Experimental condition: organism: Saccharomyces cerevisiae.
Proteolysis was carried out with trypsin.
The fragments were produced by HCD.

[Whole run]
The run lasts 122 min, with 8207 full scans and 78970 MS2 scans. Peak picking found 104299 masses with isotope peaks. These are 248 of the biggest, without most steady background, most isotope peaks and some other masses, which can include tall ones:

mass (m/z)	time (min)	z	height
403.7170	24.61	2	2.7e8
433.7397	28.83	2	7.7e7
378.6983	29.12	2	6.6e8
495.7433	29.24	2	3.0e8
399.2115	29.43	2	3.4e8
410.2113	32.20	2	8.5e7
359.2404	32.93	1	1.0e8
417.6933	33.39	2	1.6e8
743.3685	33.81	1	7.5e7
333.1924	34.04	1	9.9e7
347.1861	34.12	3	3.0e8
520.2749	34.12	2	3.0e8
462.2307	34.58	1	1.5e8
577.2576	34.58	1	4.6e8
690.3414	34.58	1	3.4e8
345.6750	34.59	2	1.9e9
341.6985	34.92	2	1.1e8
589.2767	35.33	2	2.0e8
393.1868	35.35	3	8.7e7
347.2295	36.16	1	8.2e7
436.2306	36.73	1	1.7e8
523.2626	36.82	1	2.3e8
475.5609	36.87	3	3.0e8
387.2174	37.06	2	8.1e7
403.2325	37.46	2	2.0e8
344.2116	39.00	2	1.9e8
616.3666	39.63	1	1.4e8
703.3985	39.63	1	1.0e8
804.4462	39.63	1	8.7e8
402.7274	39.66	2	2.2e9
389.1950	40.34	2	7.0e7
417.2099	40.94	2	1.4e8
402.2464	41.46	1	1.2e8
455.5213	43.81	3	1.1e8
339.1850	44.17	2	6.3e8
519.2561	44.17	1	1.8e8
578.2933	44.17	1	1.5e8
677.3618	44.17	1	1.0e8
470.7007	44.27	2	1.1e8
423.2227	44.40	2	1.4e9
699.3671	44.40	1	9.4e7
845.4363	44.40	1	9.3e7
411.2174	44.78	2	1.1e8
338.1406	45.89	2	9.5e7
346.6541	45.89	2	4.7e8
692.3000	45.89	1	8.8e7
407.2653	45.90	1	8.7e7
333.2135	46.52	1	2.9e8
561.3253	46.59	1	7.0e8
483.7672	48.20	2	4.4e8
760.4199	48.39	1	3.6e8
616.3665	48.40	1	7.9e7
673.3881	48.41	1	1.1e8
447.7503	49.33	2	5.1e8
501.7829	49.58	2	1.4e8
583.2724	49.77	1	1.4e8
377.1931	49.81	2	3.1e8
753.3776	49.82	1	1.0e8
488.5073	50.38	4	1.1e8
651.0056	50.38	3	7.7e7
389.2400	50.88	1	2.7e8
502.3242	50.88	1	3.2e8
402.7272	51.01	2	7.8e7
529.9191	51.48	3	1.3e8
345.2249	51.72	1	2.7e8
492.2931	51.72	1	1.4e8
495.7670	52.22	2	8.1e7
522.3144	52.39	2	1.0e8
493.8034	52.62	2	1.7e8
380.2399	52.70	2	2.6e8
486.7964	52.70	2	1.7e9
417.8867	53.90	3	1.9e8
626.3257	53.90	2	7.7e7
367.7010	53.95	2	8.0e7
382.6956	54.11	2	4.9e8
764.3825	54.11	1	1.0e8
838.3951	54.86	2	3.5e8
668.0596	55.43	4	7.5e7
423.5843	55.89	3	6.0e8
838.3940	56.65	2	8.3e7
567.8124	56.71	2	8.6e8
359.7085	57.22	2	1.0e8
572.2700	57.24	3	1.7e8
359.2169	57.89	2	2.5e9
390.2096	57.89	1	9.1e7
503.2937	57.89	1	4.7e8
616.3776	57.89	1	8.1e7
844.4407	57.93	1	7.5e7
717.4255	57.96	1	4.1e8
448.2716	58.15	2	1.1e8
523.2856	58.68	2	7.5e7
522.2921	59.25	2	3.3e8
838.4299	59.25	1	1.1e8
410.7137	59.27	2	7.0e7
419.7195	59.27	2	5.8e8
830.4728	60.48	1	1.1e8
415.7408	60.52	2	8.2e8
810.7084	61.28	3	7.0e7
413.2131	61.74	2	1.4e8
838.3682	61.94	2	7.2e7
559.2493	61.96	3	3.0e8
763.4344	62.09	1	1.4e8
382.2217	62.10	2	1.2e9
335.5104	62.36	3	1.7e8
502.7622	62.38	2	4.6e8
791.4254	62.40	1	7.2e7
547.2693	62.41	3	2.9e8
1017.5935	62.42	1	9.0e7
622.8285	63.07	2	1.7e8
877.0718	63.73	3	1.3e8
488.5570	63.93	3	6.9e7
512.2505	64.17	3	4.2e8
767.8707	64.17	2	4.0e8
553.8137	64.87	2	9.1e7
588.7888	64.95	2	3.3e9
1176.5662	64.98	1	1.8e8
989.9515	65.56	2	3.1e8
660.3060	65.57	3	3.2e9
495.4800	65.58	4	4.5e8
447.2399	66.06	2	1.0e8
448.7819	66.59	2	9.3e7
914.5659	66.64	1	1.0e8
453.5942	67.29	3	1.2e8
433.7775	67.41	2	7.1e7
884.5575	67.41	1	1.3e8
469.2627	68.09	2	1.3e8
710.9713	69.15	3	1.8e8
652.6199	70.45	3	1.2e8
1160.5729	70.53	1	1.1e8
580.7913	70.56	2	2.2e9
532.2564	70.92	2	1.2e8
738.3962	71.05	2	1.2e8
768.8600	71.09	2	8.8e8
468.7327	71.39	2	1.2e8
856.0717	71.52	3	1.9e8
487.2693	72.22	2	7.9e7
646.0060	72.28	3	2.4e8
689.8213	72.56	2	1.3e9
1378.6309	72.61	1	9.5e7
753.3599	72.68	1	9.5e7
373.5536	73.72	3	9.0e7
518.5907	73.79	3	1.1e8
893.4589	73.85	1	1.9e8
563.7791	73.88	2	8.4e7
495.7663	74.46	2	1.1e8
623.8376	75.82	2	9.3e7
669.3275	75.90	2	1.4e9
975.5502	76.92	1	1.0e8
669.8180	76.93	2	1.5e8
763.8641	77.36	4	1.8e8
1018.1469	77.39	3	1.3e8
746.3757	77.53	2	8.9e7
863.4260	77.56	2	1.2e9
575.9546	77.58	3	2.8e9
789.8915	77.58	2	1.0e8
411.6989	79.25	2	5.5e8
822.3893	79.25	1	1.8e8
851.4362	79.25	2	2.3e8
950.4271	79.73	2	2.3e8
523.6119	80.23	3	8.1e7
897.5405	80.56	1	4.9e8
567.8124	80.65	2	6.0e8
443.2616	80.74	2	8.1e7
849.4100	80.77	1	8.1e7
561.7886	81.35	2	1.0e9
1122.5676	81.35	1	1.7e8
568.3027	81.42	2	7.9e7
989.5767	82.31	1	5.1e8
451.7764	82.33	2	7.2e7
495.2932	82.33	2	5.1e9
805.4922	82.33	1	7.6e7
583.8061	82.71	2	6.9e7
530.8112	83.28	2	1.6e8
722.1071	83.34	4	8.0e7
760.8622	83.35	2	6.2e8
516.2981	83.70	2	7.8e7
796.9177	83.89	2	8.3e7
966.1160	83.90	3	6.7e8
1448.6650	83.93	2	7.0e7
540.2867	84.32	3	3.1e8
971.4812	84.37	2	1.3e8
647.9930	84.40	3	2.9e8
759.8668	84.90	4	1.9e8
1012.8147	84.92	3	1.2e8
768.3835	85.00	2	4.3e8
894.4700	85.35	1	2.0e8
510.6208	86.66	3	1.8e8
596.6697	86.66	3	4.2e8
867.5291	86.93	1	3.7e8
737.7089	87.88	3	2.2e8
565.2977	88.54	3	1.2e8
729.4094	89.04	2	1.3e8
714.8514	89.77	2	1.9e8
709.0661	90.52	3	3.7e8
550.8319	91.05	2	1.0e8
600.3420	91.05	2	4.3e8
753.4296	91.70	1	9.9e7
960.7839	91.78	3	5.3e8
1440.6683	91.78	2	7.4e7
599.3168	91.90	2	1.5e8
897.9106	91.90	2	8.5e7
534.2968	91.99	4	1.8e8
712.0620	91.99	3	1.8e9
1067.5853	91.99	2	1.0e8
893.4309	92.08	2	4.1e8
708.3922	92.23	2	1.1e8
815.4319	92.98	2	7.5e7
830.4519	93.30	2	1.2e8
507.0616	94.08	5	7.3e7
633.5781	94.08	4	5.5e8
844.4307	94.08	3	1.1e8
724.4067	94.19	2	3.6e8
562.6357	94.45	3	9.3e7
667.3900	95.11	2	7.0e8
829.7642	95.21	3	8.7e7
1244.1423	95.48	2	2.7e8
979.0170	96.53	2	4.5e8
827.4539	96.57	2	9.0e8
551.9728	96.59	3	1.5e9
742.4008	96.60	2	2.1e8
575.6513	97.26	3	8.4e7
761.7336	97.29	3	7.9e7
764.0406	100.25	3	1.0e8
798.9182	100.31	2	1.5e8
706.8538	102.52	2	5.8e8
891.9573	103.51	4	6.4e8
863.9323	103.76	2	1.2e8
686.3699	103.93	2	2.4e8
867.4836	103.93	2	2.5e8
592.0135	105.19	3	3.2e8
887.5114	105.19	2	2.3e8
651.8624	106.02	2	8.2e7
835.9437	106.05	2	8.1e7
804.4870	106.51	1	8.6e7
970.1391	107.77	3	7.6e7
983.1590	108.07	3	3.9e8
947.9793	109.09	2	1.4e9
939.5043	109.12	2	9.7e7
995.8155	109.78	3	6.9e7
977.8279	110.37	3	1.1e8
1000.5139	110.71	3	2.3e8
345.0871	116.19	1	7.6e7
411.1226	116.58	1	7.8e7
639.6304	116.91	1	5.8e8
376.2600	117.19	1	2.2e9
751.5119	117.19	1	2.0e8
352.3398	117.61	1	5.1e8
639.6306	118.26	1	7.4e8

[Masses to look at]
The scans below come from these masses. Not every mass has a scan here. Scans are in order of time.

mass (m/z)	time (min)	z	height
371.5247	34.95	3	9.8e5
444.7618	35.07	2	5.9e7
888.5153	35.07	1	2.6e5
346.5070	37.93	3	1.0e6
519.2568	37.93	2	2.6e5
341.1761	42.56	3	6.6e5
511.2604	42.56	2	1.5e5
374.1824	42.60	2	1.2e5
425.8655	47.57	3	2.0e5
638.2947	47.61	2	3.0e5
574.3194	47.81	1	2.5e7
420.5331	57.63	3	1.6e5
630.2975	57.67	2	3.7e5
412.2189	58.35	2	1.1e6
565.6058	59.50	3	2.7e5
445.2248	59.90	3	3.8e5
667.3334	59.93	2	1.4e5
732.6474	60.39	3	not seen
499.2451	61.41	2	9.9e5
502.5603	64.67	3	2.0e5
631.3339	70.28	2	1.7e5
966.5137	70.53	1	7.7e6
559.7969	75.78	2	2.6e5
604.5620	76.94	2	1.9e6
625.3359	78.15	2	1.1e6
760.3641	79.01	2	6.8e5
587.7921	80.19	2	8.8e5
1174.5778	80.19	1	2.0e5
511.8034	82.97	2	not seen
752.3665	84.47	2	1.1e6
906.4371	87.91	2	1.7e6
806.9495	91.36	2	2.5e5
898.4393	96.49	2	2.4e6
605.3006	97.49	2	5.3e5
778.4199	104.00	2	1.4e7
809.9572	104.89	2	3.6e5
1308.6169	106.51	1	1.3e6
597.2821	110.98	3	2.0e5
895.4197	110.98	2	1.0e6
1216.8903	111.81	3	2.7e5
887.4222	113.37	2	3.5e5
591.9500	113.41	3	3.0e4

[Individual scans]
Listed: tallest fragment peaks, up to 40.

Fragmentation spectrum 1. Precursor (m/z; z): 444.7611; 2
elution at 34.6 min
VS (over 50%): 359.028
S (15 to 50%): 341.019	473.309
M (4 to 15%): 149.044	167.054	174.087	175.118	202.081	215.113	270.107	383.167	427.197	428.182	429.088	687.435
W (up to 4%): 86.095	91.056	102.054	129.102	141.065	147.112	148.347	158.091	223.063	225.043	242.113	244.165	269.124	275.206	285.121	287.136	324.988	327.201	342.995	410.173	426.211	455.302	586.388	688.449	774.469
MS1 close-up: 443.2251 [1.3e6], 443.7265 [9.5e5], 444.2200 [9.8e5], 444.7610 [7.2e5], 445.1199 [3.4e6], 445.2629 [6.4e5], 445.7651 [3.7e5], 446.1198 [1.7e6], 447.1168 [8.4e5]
Matched peaks: 86.095 -> immonium L/I, 129.102 -> y1-H2O, 147.112 -> y1, 174.087 -> a2, 202.081 -> b2, 275.206 -> y2, 285.121 -> b3-H2O, 473.309 -> y4, 586.388 -> y5, 687.435 -> y6, 774.469 -> y7
Ranked matches:
#1 NSTIPTKK (prob. 99%)

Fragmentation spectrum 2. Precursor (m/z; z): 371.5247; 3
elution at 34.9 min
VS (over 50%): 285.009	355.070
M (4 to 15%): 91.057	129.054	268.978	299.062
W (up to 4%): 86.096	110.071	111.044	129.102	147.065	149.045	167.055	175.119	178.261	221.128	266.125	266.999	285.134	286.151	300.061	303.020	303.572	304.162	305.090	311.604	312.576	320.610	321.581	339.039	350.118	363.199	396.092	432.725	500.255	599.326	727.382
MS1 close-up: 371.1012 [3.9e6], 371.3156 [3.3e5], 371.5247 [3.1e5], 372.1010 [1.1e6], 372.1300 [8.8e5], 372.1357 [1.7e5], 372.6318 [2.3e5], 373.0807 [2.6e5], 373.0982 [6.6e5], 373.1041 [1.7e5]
Matched peaks: 110.071 -> immonium H, 175.119 -> y1, 221.128 -> a2, 363.199 -> y3, 432.725 -> y7²⁺, 500.255 -> y4, 599.326 -> y5, 727.382 -> y6
Ranked matches:
#1 TFHQVHSTR (prob. 90%)

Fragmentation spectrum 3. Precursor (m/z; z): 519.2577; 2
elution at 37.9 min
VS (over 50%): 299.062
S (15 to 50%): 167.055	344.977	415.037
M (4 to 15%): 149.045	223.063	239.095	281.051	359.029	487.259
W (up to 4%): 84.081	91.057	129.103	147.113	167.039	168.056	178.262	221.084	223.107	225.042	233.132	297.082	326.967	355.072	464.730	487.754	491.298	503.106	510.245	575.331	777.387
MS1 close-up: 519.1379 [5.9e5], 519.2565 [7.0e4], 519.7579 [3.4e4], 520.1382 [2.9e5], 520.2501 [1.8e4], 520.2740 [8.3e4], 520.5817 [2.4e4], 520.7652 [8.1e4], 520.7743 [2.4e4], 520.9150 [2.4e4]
Matched peaks: 84.081 -> immonium K-NH3, 129.103 -> y1-H2O, 147.113 -> y1, 233.132 -> a2, 487.259 -> precursor-CH4SO²⁺, 510.245 -> precursor-H2O²⁺, 575.331 -> y4, 777.387 -> y6
Ranked matches:
#1 M[Oxidation]LSDHYKK (prob. 90%)

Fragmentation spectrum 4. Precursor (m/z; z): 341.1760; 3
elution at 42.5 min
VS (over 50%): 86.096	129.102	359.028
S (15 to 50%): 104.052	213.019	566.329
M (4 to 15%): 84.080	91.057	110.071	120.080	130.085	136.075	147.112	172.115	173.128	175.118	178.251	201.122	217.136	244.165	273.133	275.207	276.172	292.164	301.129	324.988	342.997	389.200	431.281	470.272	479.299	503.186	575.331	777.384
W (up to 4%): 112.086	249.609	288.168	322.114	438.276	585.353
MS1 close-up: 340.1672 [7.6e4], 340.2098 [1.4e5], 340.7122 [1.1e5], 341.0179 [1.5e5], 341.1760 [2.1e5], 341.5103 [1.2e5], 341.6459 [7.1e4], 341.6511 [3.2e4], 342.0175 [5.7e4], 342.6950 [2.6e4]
Compared with scan 3, this peptide measures about 15.99 Da lighter. The peaks in common include that scan's y1, y4 and y6.
Matched peaks: 84.080 -> immonium K-NH3, 86.096 -> immonium L/I, 104.052 -> immonium M, 110.071 -> immonium H, 129.102 -> y1-H2O, 130.085 -> y1-NH3, 136.075 -> immonium Y, 147.112 -> y1, 217.136 -> a2, 275.207 -> y2, 288.168 -> y4²⁺, 389.200 -> y6²⁺, 438.276 -> y3, 503.186 -> SDHY internal, 575.331 -> y4, 777.384 -> y6
Ranked matches:
#1 MLSDHYKK (prob. 99%)

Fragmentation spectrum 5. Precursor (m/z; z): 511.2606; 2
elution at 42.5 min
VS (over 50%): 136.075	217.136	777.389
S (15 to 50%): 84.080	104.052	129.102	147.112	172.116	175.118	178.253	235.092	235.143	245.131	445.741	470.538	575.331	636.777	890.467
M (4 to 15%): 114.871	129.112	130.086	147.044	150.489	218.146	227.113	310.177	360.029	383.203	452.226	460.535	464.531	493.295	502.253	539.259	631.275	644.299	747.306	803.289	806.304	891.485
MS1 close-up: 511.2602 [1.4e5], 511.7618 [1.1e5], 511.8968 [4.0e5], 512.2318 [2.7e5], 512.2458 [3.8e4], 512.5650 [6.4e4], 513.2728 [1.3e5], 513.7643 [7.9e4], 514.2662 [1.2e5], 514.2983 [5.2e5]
The same neutral mass as scan 4, at another charge and at about the same time. Shared peaks include scan 4's y1, y4 and y6.
Matched peaks: 84.080 -> immonium K-NH3, 104.052 -> immonium M, 129.102 -> y1-H2O, 130.086 -> y1-NH3, 136.075 -> immonium Y, 147.112 -> y1, 217.136 -> a2, 245.131 -> b2, 445.741 -> y7²⁺, 502.253 -> precursor-H2O²⁺, 575.331 -> y4, 747.306 -> b6, 777.389 -> y6, 890.467 -> y7
Ranked matches:
#1 MLSDHYKK (prob. 98%)

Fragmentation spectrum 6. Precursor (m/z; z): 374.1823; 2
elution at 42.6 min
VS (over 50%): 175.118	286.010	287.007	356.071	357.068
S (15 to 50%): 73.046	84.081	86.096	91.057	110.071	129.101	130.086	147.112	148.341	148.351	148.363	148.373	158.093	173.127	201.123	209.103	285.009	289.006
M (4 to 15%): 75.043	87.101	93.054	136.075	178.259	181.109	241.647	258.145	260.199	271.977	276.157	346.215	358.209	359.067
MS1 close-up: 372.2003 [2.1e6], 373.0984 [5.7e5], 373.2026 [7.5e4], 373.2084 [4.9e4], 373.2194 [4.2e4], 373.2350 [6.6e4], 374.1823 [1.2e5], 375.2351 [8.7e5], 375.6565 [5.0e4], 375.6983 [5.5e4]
Matched peaks: nothing assigned
Ranked matches: no reliable match

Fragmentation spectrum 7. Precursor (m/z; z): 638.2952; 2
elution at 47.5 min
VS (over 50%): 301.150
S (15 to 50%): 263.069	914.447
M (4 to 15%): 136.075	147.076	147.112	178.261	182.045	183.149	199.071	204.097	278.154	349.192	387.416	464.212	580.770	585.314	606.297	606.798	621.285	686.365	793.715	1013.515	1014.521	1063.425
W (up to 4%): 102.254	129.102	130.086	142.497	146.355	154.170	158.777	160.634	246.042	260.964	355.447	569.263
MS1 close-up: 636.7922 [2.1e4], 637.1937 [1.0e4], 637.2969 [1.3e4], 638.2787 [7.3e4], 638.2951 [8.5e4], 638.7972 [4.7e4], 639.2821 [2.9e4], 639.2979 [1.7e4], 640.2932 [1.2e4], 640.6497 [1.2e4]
Matched peaks: 129.102 -> y1-H2O, 130.086 -> y1-NH3, 147.112 -> y1, 199.071 -> b2-CH4SO, 263.069 -> b2, 278.154 -> y2, 349.192 -> y3, 464.212 -> b8²⁺, 580.770 -> y10²⁺, 585.314 -> y5, 606.297 -> precursor-CH4SO²⁺, 606.798 -> precursor-CH4SO²⁺ isotope, 686.365 -> y6, 914.447 -> y8, 1013.515 -> y9, 1014.521 -> y9 isotope
Ranked matches:
#1 DM[Oxidation]VNNTHVAMK (prob. 99%)

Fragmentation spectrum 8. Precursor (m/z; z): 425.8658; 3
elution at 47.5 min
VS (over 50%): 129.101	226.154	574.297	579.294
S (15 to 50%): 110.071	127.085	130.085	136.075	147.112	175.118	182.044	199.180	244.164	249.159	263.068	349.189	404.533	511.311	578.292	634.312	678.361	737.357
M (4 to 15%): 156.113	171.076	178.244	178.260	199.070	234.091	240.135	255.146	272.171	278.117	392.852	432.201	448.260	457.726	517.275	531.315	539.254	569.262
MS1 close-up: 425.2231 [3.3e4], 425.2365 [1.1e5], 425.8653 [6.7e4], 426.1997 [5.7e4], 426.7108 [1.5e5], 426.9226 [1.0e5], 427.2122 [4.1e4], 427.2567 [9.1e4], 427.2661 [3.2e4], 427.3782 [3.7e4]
The same neutral mass as scan 7, at another charge and at about the same time. Recurring here: that scan's b2, y1 and y3.
Matched peaks: 110.071 -> immonium H, 129.101 -> y1-H2O, 130.085 -> y1-NH3, 147.112 -> y1, 199.070 -> b2-CH4SO, 263.068 -> b2, 349.189 -> y3, 404.533 -> precursor-CH4SO³⁺, 448.260 -> y4, 457.726 -> y8²⁺
Ranked matches:
#1 DM[Oxidation]VNNTHVAMK (prob. 90%)

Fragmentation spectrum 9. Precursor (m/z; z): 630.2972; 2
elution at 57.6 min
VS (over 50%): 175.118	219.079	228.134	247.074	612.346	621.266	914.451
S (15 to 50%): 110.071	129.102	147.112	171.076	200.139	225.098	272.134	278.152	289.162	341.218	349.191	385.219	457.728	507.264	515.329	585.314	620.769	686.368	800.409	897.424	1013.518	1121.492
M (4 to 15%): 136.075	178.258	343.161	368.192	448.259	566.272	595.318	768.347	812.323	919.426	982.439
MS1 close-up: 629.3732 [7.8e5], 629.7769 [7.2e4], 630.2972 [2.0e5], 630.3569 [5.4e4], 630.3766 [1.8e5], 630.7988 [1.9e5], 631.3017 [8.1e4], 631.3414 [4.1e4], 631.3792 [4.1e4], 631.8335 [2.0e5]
Against scan 8, the neutral mass is about 16.00 Da lighter. Shared peaks include that scan's y1, y3, y4 and y8²⁺. Shifted by that mass: that scan's b2 to 247.074.
Matched peaks: 110.071 -> immonium H, 129.102 -> y1-H2O, 147.112 -> y1, 219.079 -> a2, 247.074 -> b2, 278.152 -> y2, 349.191 -> y3, 448.259 -> y4, 457.728 -> y8²⁺, 507.264 -> y9²⁺, 585.314 -> y5, 686.368 -> y6, 800.409 -> y7, 812.323 -> b7, 897.424 -> y8-NH3, 914.451 -> y8, 982.439 -> b9, 1013.518 -> y9
Ranked matches:
#1 DMVNNTHVAMK (prob. 99%)

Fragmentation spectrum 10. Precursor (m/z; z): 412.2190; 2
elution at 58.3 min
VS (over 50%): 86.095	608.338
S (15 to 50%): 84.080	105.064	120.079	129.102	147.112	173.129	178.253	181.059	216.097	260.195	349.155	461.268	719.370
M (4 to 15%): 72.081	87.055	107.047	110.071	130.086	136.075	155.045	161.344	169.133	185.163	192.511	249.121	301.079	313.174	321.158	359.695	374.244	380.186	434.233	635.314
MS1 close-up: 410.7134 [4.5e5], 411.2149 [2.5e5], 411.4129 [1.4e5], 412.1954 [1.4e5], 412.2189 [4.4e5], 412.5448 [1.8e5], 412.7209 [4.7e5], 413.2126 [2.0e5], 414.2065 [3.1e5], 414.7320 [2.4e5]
Matched peaks: 84.080 -> immonium K-NH3, 86.095 -> immonium L/I, 87.055 -> immonium N, 120.079 -> immonium F, 129.102 -> y1-H2O, 130.086 -> y1-NH3, 147.112 -> y1, 216.097 -> b2, 260.195 -> y2, 359.695 -> y6-H2O²⁺, 374.244 -> y3, 461.268 -> y4, 608.338 -> y5, 719.370 -> y6-NH3
Ranked matches:
#1 SQFSNLK (prob. 98%)

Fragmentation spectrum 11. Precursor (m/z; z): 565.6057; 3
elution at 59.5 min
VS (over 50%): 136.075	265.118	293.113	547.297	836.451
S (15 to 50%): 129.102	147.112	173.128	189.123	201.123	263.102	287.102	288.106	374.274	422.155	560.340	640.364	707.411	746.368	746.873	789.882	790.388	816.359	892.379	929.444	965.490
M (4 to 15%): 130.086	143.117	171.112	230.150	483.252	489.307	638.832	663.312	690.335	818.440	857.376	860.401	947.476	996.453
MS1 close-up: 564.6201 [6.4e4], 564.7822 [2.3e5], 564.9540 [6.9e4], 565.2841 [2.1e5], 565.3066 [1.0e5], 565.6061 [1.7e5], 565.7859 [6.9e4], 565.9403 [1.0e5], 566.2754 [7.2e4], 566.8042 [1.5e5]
Matched peaks: 129.102 -> y1-H2O, 130.086 -> y1-NH3, 136.075 -> immonium Y, 147.112 -> y1, 230.150 -> y4-H2O²⁺, 640.364 -> y5, 663.312 -> b6, 892.379 -> b8
Ranked matches:
#1 KASDNFNDYYTTKK (prob. 90%)

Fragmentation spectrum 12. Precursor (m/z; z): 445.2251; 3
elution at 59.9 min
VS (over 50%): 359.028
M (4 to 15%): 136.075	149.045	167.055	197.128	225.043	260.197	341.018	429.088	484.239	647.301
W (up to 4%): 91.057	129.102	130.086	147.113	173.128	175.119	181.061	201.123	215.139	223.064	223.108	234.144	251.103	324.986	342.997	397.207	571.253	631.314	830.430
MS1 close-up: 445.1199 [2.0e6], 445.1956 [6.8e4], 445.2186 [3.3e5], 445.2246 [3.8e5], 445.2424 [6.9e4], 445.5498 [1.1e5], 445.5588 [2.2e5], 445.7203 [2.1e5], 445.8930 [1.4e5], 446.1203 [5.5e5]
Matched peaks: 129.102 -> y1-H2O, 130.086 -> y1-NH3, 147.113 -> y1, 260.197 -> y2, 830.430 -> y7
Ranked matches:
#1 NM[+15.9949]NKPC[+71.0371]ALDLK (prob. 90%)

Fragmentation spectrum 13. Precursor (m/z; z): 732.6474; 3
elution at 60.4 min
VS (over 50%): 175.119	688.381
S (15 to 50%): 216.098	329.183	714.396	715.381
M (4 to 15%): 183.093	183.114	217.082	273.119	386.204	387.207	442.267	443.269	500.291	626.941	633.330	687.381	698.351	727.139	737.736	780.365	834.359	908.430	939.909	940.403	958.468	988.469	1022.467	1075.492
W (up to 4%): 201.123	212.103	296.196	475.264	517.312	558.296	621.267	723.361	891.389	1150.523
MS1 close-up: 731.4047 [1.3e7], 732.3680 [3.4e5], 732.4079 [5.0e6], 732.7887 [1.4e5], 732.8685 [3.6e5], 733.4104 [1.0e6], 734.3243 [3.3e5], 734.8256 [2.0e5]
Matched peaks: 175.119 -> y1, 217.082 -> b2, 329.183 -> SLQ internal, 626.941 -> y16³⁺, 834.359 -> y14²⁺, 891.389 -> y15²⁺, 939.909 -> y16²⁺, 940.403 -> y16²⁺ isotope
Ranked matches:
#1 SETPNSEFSSN[+0.9840]SLQHC[+71.0371]NSR (prob. 25%)
#2 SETPNSEFSSNSLQHC[+71.0371]N[+0.9840]SR (prob. 15%)
#3 SETPNSEFSSNSLQ[+0.9840]HC[+71.0371]NSR (prob. 5%)
These differ only in where the modification sits.

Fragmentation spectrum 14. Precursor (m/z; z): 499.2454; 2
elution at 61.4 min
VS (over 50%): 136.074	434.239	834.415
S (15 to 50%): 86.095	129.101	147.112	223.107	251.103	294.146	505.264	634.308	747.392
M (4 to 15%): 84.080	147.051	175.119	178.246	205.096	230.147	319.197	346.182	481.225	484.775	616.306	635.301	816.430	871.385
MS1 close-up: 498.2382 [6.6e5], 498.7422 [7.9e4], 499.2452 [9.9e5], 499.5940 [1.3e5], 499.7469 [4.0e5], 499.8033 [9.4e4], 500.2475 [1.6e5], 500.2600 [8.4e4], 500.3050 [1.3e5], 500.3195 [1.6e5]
Matched peaks: 84.080 -> immonium K-NH3, 86.095 -> immonium L/I, 129.101 -> y1-H2O, 136.074 -> immonium Y, 147.112 -> y1, 223.107 -> a2, 230.147 -> y2-H2O, 251.103 -> b2, 319.197 -> y3, 346.182 -> b3-H2O, 505.264 -> y5, 616.306 -> y6-H2O, 634.308 -> y6, 747.392 -> y7, 834.415 -> y8
Ranked matches:
#1 YSLEADATK (prob. 99%)

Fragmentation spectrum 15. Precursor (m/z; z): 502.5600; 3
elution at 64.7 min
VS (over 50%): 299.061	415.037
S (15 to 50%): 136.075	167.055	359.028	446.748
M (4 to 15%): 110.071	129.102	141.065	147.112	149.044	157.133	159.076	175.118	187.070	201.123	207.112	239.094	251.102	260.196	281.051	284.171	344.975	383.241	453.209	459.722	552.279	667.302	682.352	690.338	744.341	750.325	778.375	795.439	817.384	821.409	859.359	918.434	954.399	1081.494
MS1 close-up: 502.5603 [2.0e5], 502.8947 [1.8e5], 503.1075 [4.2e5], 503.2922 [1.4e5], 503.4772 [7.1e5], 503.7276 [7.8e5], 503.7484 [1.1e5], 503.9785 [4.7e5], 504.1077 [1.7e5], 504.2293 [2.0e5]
Matched peaks: 110.071 -> immonium H, 136.075 -> immonium Y, 175.118 -> y1, 453.209 -> y3, 552.279 -> y4, 667.302 -> y5, 750.325 -> b7-H2O, 954.399 -> b9
Ranked matches:
#1 [Acetyl]-FPHGESAADVYDR (prob. 30%)

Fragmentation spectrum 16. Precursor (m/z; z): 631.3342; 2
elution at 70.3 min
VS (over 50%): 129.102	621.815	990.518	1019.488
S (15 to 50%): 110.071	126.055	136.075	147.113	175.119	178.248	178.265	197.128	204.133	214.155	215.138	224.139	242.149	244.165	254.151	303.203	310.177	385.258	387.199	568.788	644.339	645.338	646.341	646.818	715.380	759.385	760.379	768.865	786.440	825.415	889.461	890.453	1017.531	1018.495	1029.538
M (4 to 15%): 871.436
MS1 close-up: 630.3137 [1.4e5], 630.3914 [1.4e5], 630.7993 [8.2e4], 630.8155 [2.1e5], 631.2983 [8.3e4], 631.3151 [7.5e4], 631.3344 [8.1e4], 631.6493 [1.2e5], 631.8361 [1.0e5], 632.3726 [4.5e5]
Matched peaks: 129.102 -> y1-H2O, 147.113 -> y1, 204.133 -> y2, 244.165 -> a3, 254.151 -> b3-H2O, 303.203 -> y3, 871.436 -> y8-H2O, 889.461 -> y8, 990.518 -> y9
Ranked matches:
#1 GTITDTELQVGK (prob. 85%)

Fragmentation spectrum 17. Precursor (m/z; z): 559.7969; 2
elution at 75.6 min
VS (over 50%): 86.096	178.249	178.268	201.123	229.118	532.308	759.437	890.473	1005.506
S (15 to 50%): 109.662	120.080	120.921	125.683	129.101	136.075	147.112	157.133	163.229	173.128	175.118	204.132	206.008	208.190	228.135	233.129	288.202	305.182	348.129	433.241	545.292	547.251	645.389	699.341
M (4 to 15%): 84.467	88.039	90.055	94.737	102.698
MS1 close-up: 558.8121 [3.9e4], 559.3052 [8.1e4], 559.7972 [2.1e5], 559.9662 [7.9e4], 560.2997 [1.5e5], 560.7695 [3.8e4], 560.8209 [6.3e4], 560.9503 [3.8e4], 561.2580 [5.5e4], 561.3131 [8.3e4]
Matched peaks: 86.096 -> immonium L/I, 88.039 -> immonium D, 129.101 -> y1-H2O, 147.112 -> y1, 201.123 -> a2, 204.132 -> y2, 228.135 -> NL internal, 229.118 -> b2, 305.182 -> y3, 433.241 -> y4, 532.308 -> y5, 645.389 -> y6, 759.437 -> y7, 890.473 -> y8, 1005.506 -> y9
Ranked matches:
#1 IDMNLVQTGK (prob. 99%)

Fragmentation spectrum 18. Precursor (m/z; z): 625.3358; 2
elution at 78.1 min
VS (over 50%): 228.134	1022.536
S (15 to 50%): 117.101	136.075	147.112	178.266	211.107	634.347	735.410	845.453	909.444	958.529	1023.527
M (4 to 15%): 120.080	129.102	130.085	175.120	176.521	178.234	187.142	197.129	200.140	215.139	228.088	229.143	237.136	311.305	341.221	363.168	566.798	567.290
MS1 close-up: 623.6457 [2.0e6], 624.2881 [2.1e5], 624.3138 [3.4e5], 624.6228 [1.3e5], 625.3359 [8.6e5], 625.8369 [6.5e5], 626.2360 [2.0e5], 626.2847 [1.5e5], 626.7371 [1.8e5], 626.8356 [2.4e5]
Matched peaks: 129.102 -> y1-H2O, 130.085 -> y1-NH3, 147.112 -> y1, 187.142 -> TL-CO internal, 197.129 -> TL-H2O internal, 200.140 -> a2, 211.107 -> b2-NH3, 215.139 -> TL internal, 228.134 -> b2, 341.221 -> b3, 566.798 -> y9-H2O²⁺, 567.290 -> y9-NH3²⁺, 634.347 -> y5, 735.410 -> y6, 845.453 -> y7-CH4SO, 909.444 -> y7, 1022.536 -> y8
Ranked matches:
#1 VQLC[+71.0371]TLM[+15.9949]NIK (prob. 90%)

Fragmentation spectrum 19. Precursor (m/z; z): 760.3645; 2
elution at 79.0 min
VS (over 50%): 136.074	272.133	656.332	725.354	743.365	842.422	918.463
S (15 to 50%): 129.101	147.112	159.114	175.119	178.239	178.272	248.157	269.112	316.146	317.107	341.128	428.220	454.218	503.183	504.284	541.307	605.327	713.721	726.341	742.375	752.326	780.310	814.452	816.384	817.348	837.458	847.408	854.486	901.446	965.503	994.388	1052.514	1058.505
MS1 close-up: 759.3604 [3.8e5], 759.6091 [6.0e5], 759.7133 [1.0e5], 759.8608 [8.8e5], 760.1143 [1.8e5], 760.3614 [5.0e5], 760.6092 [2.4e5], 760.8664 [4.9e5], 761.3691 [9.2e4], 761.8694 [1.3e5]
Matched peaks: 129.101 -> y1-H2O, 147.112 -> y1, 317.107 -> b3, 503.183 -> b4, 504.284 -> y4, 605.327 -> y5, 918.463 -> y8
Ranked matches:
#1 DSNWVAQNTPM[Oxidation]IK (prob. 99%)

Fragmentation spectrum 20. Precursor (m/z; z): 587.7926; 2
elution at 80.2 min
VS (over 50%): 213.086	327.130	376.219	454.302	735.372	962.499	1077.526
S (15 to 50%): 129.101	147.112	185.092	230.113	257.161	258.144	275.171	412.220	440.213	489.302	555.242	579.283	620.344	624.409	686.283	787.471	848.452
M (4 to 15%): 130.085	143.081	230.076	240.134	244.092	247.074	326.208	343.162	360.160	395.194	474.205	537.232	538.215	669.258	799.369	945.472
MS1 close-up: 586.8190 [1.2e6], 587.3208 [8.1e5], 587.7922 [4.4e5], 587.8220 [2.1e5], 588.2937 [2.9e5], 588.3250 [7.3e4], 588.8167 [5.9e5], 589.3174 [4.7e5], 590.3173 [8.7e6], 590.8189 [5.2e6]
Matched peaks: 129.101 -> y1-H2O, 130.085 -> y1-NH3, 147.112 -> y1, 185.092 -> a2, 213.086 -> b2, 230.076 -> DN internal, 230.113 -> TQ internal, 247.074 -> DM internal, 257.161 -> y2-H2O, 258.144 -> y2-NH3, 275.171 -> y2, 327.130 -> b3, 343.162 -> DNI internal, 360.160 -> IDM internal, 376.219 -> y3, 412.220 -> a4, 440.213 -> b4, 474.205 -> NIDM internal, 489.302 -> y4, 537.232 -> b5-H2O, 538.215 -> b5-NH3, 555.242 -> b5, 579.283 -> precursor-NH3²⁺, 620.344 -> y5, 669.258 -> b6-NH3, 686.283 -> b6, 735.372 -> y6, 799.369 -> b7, 848.452 -> y7, 945.472 -> y8-NH3, 962.499 -> y8, 1077.526 -> y9
Ranked matches:
#1 PDNIDMITQK (prob. 99%)

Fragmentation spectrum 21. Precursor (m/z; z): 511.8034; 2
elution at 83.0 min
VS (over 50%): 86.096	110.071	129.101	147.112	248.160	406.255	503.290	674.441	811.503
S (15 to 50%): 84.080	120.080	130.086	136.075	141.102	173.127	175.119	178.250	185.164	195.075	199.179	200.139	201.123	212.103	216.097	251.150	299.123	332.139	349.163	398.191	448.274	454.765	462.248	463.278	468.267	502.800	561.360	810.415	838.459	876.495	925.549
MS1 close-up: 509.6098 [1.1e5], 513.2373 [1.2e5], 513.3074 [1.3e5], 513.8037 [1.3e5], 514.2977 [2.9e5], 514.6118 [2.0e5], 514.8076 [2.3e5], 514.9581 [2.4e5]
Matched peaks: 84.080 -> immonium K-NH3, 86.096 -> immonium L/I, 110.071 -> immonium H, 129.101 -> y1-H2O, 130.086 -> y1-NH3, 147.112 -> y1, 173.127 -> IS-CO internal, 195.075 -> b2-NH3, 201.123 -> IS internal, 212.103 -> b2, 248.160 -> y2, 251.150 -> HL internal, 332.139 -> b3-NH3, 349.163 -> b3, 406.255 -> y7²⁺, 448.274 -> y4, 454.765 -> y8-NH3²⁺, 462.248 -> b4, 463.278 -> y8²⁺, 502.800 -> precursor-H2O²⁺, 503.290 -> precursor-NH3²⁺, 561.360 -> y5, 674.441 -> y6, 811.503 -> y7, 876.495 -> b8, 925.549 -> y8
Ranked matches:
#1 PNHLISLTK (prob. 99%)

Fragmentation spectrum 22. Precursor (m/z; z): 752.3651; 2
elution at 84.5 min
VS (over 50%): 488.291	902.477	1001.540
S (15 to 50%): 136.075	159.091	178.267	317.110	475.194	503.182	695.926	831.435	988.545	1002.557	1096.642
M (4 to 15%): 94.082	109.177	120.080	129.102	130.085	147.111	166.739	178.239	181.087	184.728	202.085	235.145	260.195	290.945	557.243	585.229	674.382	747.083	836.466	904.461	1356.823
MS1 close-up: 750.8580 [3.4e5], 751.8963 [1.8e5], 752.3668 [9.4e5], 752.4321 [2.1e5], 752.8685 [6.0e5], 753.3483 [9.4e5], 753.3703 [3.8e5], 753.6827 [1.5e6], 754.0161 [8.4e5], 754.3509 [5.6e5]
Against scan 19, the neutral mass is about 16.00 Da lighter. Recurring here: scan 19's b3, b4 and y1. Moved by the same mass: scan 19's y4 to 488.291, y8 to 902.477.
Matched peaks: 129.102 -> y1-H2O, 130.085 -> y1-NH3, 147.111 -> y1, 159.091 -> immonium W, 260.195 -> y2, 317.110 -> b3, 475.194 -> a4, 488.291 -> y4, 503.182 -> b4, 585.229 -> b5-NH3, 831.435 -> y7, 902.477 -> y8, 1001.540 -> y9
Ranked matches:
#1 DSNWVAQNTPMIK (prob. 99%)

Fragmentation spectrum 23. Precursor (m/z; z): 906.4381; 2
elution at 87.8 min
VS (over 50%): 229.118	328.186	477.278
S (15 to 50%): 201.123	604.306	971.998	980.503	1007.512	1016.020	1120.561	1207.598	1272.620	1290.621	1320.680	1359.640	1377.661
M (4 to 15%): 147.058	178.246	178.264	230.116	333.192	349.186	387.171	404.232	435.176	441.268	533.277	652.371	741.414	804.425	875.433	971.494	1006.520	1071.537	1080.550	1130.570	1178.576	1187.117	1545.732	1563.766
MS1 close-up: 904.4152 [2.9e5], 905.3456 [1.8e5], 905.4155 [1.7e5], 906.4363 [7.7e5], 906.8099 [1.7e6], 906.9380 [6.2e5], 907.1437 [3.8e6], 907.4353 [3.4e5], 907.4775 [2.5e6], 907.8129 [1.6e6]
Matched peaks: 333.192 -> y2, 404.232 -> y3, 533.277 -> y4, 604.306 -> y5, 804.425 -> y7, 1006.520 -> y9, 1120.561 -> y10, 1207.598 -> y11, 1320.680 -> y12
Ranked matches:
#1 AVC[+71.0371]M[+15.9949]LSNTTSIAEAWK (prob. 90%)

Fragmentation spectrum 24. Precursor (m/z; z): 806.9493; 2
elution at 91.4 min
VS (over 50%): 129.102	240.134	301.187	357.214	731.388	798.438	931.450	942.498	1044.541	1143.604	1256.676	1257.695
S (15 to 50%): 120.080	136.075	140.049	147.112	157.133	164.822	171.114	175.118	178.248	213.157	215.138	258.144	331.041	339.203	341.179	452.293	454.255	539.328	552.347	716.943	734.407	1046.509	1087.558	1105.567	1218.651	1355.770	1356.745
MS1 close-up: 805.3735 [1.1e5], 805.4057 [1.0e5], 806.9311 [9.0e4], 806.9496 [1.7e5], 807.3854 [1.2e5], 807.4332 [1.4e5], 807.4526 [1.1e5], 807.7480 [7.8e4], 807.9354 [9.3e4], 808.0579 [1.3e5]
Matched peaks: 129.102 -> y1-H2O, 136.075 -> immonium Y, 147.112 -> y1, 215.138 -> LT internal, 240.134 -> b2-H2O, 258.144 -> b2, 339.203 -> b3-H2O, 357.214 -> b3, 452.293 -> b4-H2O, 552.347 -> b5-NH3, 798.438 -> precursor-NH3²⁺, 931.450 -> y8, 1044.541 -> y9, 1143.604 -> y10, 1256.676 -> y11, 1355.770 -> y12
Ranked matches:
#1 EKVIVILTDVYGNK, carrying a sodium ion in place of a proton (+21.982 Da) at an undetermined site (prob. 40%)

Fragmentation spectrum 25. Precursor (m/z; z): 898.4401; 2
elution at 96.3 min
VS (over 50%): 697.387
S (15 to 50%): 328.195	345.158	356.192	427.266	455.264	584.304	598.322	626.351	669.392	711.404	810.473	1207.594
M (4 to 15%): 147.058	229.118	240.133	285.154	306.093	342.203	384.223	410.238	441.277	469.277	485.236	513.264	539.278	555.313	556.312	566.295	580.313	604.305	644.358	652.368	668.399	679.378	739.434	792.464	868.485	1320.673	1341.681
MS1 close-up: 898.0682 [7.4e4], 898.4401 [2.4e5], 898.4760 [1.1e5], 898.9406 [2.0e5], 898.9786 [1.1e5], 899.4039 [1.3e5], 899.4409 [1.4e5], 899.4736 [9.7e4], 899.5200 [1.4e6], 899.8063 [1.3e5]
Compared with scan 23, the neutral mass is about 16.00 Da lighter. Recurring here: that scan's y5, y11 and y12.
Matched peaks: 345.158 -> b3, 604.305 -> y5, 1207.594 -> y11, 1320.673 -> y12
Ranked matches:
#1 AVC[+71.0371]MLSNTTSIAEAWK (prob. 90%)

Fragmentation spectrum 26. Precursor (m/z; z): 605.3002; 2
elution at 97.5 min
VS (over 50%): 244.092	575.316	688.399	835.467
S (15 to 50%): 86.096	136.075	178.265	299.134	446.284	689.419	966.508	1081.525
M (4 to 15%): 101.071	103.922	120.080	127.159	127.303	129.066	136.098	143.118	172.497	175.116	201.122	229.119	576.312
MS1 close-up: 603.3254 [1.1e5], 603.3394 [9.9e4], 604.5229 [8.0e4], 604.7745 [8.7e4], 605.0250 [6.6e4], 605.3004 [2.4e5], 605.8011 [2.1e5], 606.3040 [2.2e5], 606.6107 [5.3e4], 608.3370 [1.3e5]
Matched peaks: 86.096 -> immonium L/I, 101.071 -> a2, 120.080 -> immonium F, 129.066 -> b2, 201.122 -> SL internal, 244.092 -> b3, 575.316 -> y5, 688.399 -> y6, 835.467 -> y7, 966.508 -> y8, 1081.525 -> y9
Ranked matches:
#1 GADMFIESLAR (prob. 99%)

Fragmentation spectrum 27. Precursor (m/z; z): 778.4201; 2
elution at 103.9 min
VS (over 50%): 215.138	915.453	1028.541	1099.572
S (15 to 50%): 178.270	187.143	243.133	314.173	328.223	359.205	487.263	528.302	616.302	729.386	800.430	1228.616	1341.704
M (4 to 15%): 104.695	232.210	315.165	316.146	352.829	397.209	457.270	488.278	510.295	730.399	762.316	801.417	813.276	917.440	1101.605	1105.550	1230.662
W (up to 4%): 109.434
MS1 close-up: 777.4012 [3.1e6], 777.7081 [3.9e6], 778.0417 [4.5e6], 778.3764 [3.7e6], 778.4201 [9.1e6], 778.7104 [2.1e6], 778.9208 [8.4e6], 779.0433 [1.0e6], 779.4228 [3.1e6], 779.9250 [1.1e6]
Matched peaks: 187.143 -> a2, 215.138 -> b2, 243.133 -> LE internal, 314.173 -> LEA internal, 328.223 -> b3, 359.205 -> y3, 457.270 -> b4, 487.263 -> y4, 510.295 -> b5-H2O, 528.302 -> b5, 616.302 -> y5, 729.386 -> y6, 800.430 -> y7, 915.453 -> y8, 1028.541 -> y9, 1099.572 -> y10, 1228.616 -> y11, 1341.704 -> y12
Ranked matches:
#1 TLLEAIDAIEQPSR (prob. 90%)

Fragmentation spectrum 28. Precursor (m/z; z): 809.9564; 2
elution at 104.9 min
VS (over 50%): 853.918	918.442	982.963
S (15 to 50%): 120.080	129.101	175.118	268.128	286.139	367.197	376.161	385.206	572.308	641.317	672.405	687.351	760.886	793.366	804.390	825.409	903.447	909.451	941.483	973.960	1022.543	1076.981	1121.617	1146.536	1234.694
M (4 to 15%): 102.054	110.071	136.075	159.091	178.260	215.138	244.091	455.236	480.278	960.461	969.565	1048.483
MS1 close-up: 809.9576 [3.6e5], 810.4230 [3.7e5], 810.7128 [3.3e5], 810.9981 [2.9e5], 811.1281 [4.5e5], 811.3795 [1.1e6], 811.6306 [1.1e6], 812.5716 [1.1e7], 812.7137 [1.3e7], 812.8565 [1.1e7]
Matched peaks: 102.054 -> immonium E, 129.101 -> y1-H2O, 136.075 -> immonium Y, 268.128 -> b2-H2O, 286.139 -> b2, 367.197 -> b3-H2O, 385.206 -> b3, 455.236 -> y8²⁺, 480.278 -> b4-H2O, 909.451 -> y8, 1022.543 -> y9, 1121.617 -> y10, 1234.694 -> y11
Ranked matches:
#1 [Formyl]-EKVIVILTDVYGNK (prob. 20%)
#2 EK[Formyl]VIVILTDVYGNK (prob. 15%)
These differ only in where the modification sits.

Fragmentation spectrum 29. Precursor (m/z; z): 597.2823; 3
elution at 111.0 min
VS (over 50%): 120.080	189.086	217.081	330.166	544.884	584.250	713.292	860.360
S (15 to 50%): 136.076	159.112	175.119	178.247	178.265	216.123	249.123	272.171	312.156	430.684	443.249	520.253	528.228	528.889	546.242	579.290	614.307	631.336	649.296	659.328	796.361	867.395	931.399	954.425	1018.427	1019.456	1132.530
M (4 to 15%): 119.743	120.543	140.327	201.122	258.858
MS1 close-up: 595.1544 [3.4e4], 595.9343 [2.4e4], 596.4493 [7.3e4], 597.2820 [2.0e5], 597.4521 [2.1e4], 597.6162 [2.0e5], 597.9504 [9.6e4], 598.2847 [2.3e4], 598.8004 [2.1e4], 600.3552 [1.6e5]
Matched peaks: 120.080 -> immonium F, 175.119 -> y1, 189.086 -> a2, 201.122 -> LS internal, 217.081 -> b2, 312.156 -> b3-H2O, 330.166 -> b3, 430.684 -> y6²⁺, 443.249 -> LSEI internal, 520.253 -> y4-CH4SO, 528.228 -> b5-H2O, 546.242 -> b5, 584.250 -> y4, 649.296 -> y5-CH4SO, 659.328 -> b6, 713.292 -> y5, 796.361 -> y6-CH4SO, 860.360 -> y6, 867.395 -> y7-CH4SO, 931.399 -> y7, 954.425 -> y8-CH4SO, 1018.427 -> y8
Ranked matches:
#1 SELSEILSAFEFM[Oxidation]DR (prob. 99%)

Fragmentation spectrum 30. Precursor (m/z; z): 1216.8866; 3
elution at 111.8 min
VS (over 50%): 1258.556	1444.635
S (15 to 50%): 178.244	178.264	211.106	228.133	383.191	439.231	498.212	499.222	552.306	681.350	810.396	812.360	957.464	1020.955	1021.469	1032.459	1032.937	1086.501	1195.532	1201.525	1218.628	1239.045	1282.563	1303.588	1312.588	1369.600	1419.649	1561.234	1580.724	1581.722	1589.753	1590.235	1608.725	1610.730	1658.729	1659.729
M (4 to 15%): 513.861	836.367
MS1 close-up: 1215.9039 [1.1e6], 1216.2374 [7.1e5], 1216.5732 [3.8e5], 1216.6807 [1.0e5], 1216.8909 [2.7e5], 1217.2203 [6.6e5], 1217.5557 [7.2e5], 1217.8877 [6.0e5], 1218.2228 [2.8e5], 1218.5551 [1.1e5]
Matched peaks: 211.106 -> b2-NH3, 228.133 -> b2, 383.191 -> PGLD internal, 439.231 -> y3, 552.306 -> y4, 681.350 -> y5, 810.396 -> y6, 957.464 -> y7, 1020.955 -> y17²⁺, 1086.501 -> y8, 1195.532 -> b10, 1201.525 -> y9, 1258.556 -> y10, 1282.563 -> b11, 1444.635 -> y11, 1580.724 -> a15, 1581.722 -> a15 isotope, 1608.725 -> b15, 1658.729 -> y13, 1659.729 -> y13 isotope
Ranked matches:
#1 VQEDGPWTLFSPSAAPGLDDVWGDEFEELYTR, carrying a sodium ion in place of a proton (+21.982 Da) at an undetermined site (prob. 40%)

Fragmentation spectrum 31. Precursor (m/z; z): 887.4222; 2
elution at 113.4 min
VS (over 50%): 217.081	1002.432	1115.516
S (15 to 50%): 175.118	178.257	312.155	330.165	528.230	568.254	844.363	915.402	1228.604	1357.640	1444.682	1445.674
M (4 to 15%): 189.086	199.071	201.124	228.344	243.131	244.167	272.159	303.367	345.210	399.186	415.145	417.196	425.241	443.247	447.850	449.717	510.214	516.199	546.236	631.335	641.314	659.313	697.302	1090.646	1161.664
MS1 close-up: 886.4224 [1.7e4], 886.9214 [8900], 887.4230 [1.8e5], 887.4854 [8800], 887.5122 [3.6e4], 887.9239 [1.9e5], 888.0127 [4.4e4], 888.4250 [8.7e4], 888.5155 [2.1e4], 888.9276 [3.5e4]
Relative to scan 29, this peptide measures about 16.00 Da lighter. Shared peaks include that scan's b2, b3, b5 and y1. Moved by the same mass: scan 29's y4 to 568.254, y5 to 697.302, y6 to 844.363, y7 to 915.402, y8 to 1002.432.
Matched peaks: 175.118 -> y1, 189.086 -> a2, 199.071 -> b2-H2O, 201.124 -> LS internal, 217.081 -> b2, 272.159 -> LSA internal, 312.155 -> b3-H2O, 330.165 -> b3, 399.186 -> b4-H2O, 417.196 -> b4, 443.247 -> LSEI internal, 528.230 -> b5-H2O, 546.236 -> b5, 568.254 -> y4, 641.314 -> b6-H2O, 697.302 -> y5, 844.363 -> y6, 915.402 -> y7, 1002.432 -> y8, 1115.516 -> y9, 1228.604 -> y10, 1357.640 -> y11, 1444.682 -> y12, 1445.674 -> y12 isotope
Ranked matches:
#1 SELSEILSAFEFMDR (prob. 99%)

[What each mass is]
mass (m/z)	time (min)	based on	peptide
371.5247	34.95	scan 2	TFHQVHSTR
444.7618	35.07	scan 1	NSTIPTKK
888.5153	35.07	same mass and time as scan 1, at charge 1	NSTIPTKK
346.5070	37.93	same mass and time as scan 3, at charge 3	M[Oxidation]LSDHYKK
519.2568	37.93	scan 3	M[Oxidation]LSDHYKK
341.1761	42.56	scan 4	MLSDHYKK
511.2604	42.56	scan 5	MLSDHYKK
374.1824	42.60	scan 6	unassigned
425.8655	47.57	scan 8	DM[Oxidation]VNNTHVAMK
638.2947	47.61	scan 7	DM[Oxidation]VNNTHVAMK
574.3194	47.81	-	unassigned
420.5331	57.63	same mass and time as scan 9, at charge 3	DMVNNTHVAMK
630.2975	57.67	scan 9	DMVNNTHVAMK
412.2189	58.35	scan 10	SQFSNLK
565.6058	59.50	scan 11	KASDNFNDYYTTKK
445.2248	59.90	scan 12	NM[+15.9949]NKPC[+71.0371]ALDLK
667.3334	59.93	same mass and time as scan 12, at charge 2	NM[+15.9949]NKPC[+71.0371]ALDLK
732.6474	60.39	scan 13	SETPNSEFSSN[+0.9840]SLQHC[+71.0371]NSR (only a guess)
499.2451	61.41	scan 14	YSLEADATK
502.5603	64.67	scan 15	[Acetyl]-FPHGESAADVYDR (only a guess)
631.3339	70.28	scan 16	GTITDTELQVGK
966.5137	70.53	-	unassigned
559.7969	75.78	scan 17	IDMNLVQTGK
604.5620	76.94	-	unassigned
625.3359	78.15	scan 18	VQLC[+71.0371]TLM[+15.9949]NIK
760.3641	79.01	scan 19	DSNWVAQNTPM[Oxidation]IK
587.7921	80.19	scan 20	PDNIDMITQK
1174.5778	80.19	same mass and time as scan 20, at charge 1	PDNIDMITQK
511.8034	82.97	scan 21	PNHLISLTK
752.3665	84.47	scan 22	DSNWVAQNTPMIK
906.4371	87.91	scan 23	AVC[+71.0371]M[+15.9949]LSNTTSIAEAWK
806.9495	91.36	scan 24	EKVIVILTDVYGNK + a sodium ion in place of a proton (+21.982 Da) (site open) (only a guess)
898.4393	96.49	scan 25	AVC[+71.0371]MLSNTTSIAEAWK
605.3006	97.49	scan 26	GADMFIESLAR
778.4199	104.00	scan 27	TLLEAIDAIEQPSR
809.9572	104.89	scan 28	[Formyl]-EKVIVILTDVYGNK (only a guess)
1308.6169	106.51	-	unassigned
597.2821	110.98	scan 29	SELSEILSAFEFM[Oxidation]DR
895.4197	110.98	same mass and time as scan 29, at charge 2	SELSEILSAFEFM[Oxidation]DR
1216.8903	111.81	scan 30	VQEDGPWTLFSPSAAPGLDDVWGDEFEELYTR plus a sodium ion in place of a proton (+21.982 Da), site not determined (only a guess)
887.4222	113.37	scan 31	SELSEILSAFEFMDR
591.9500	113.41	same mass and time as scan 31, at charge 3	SELSEILSAFEFMDR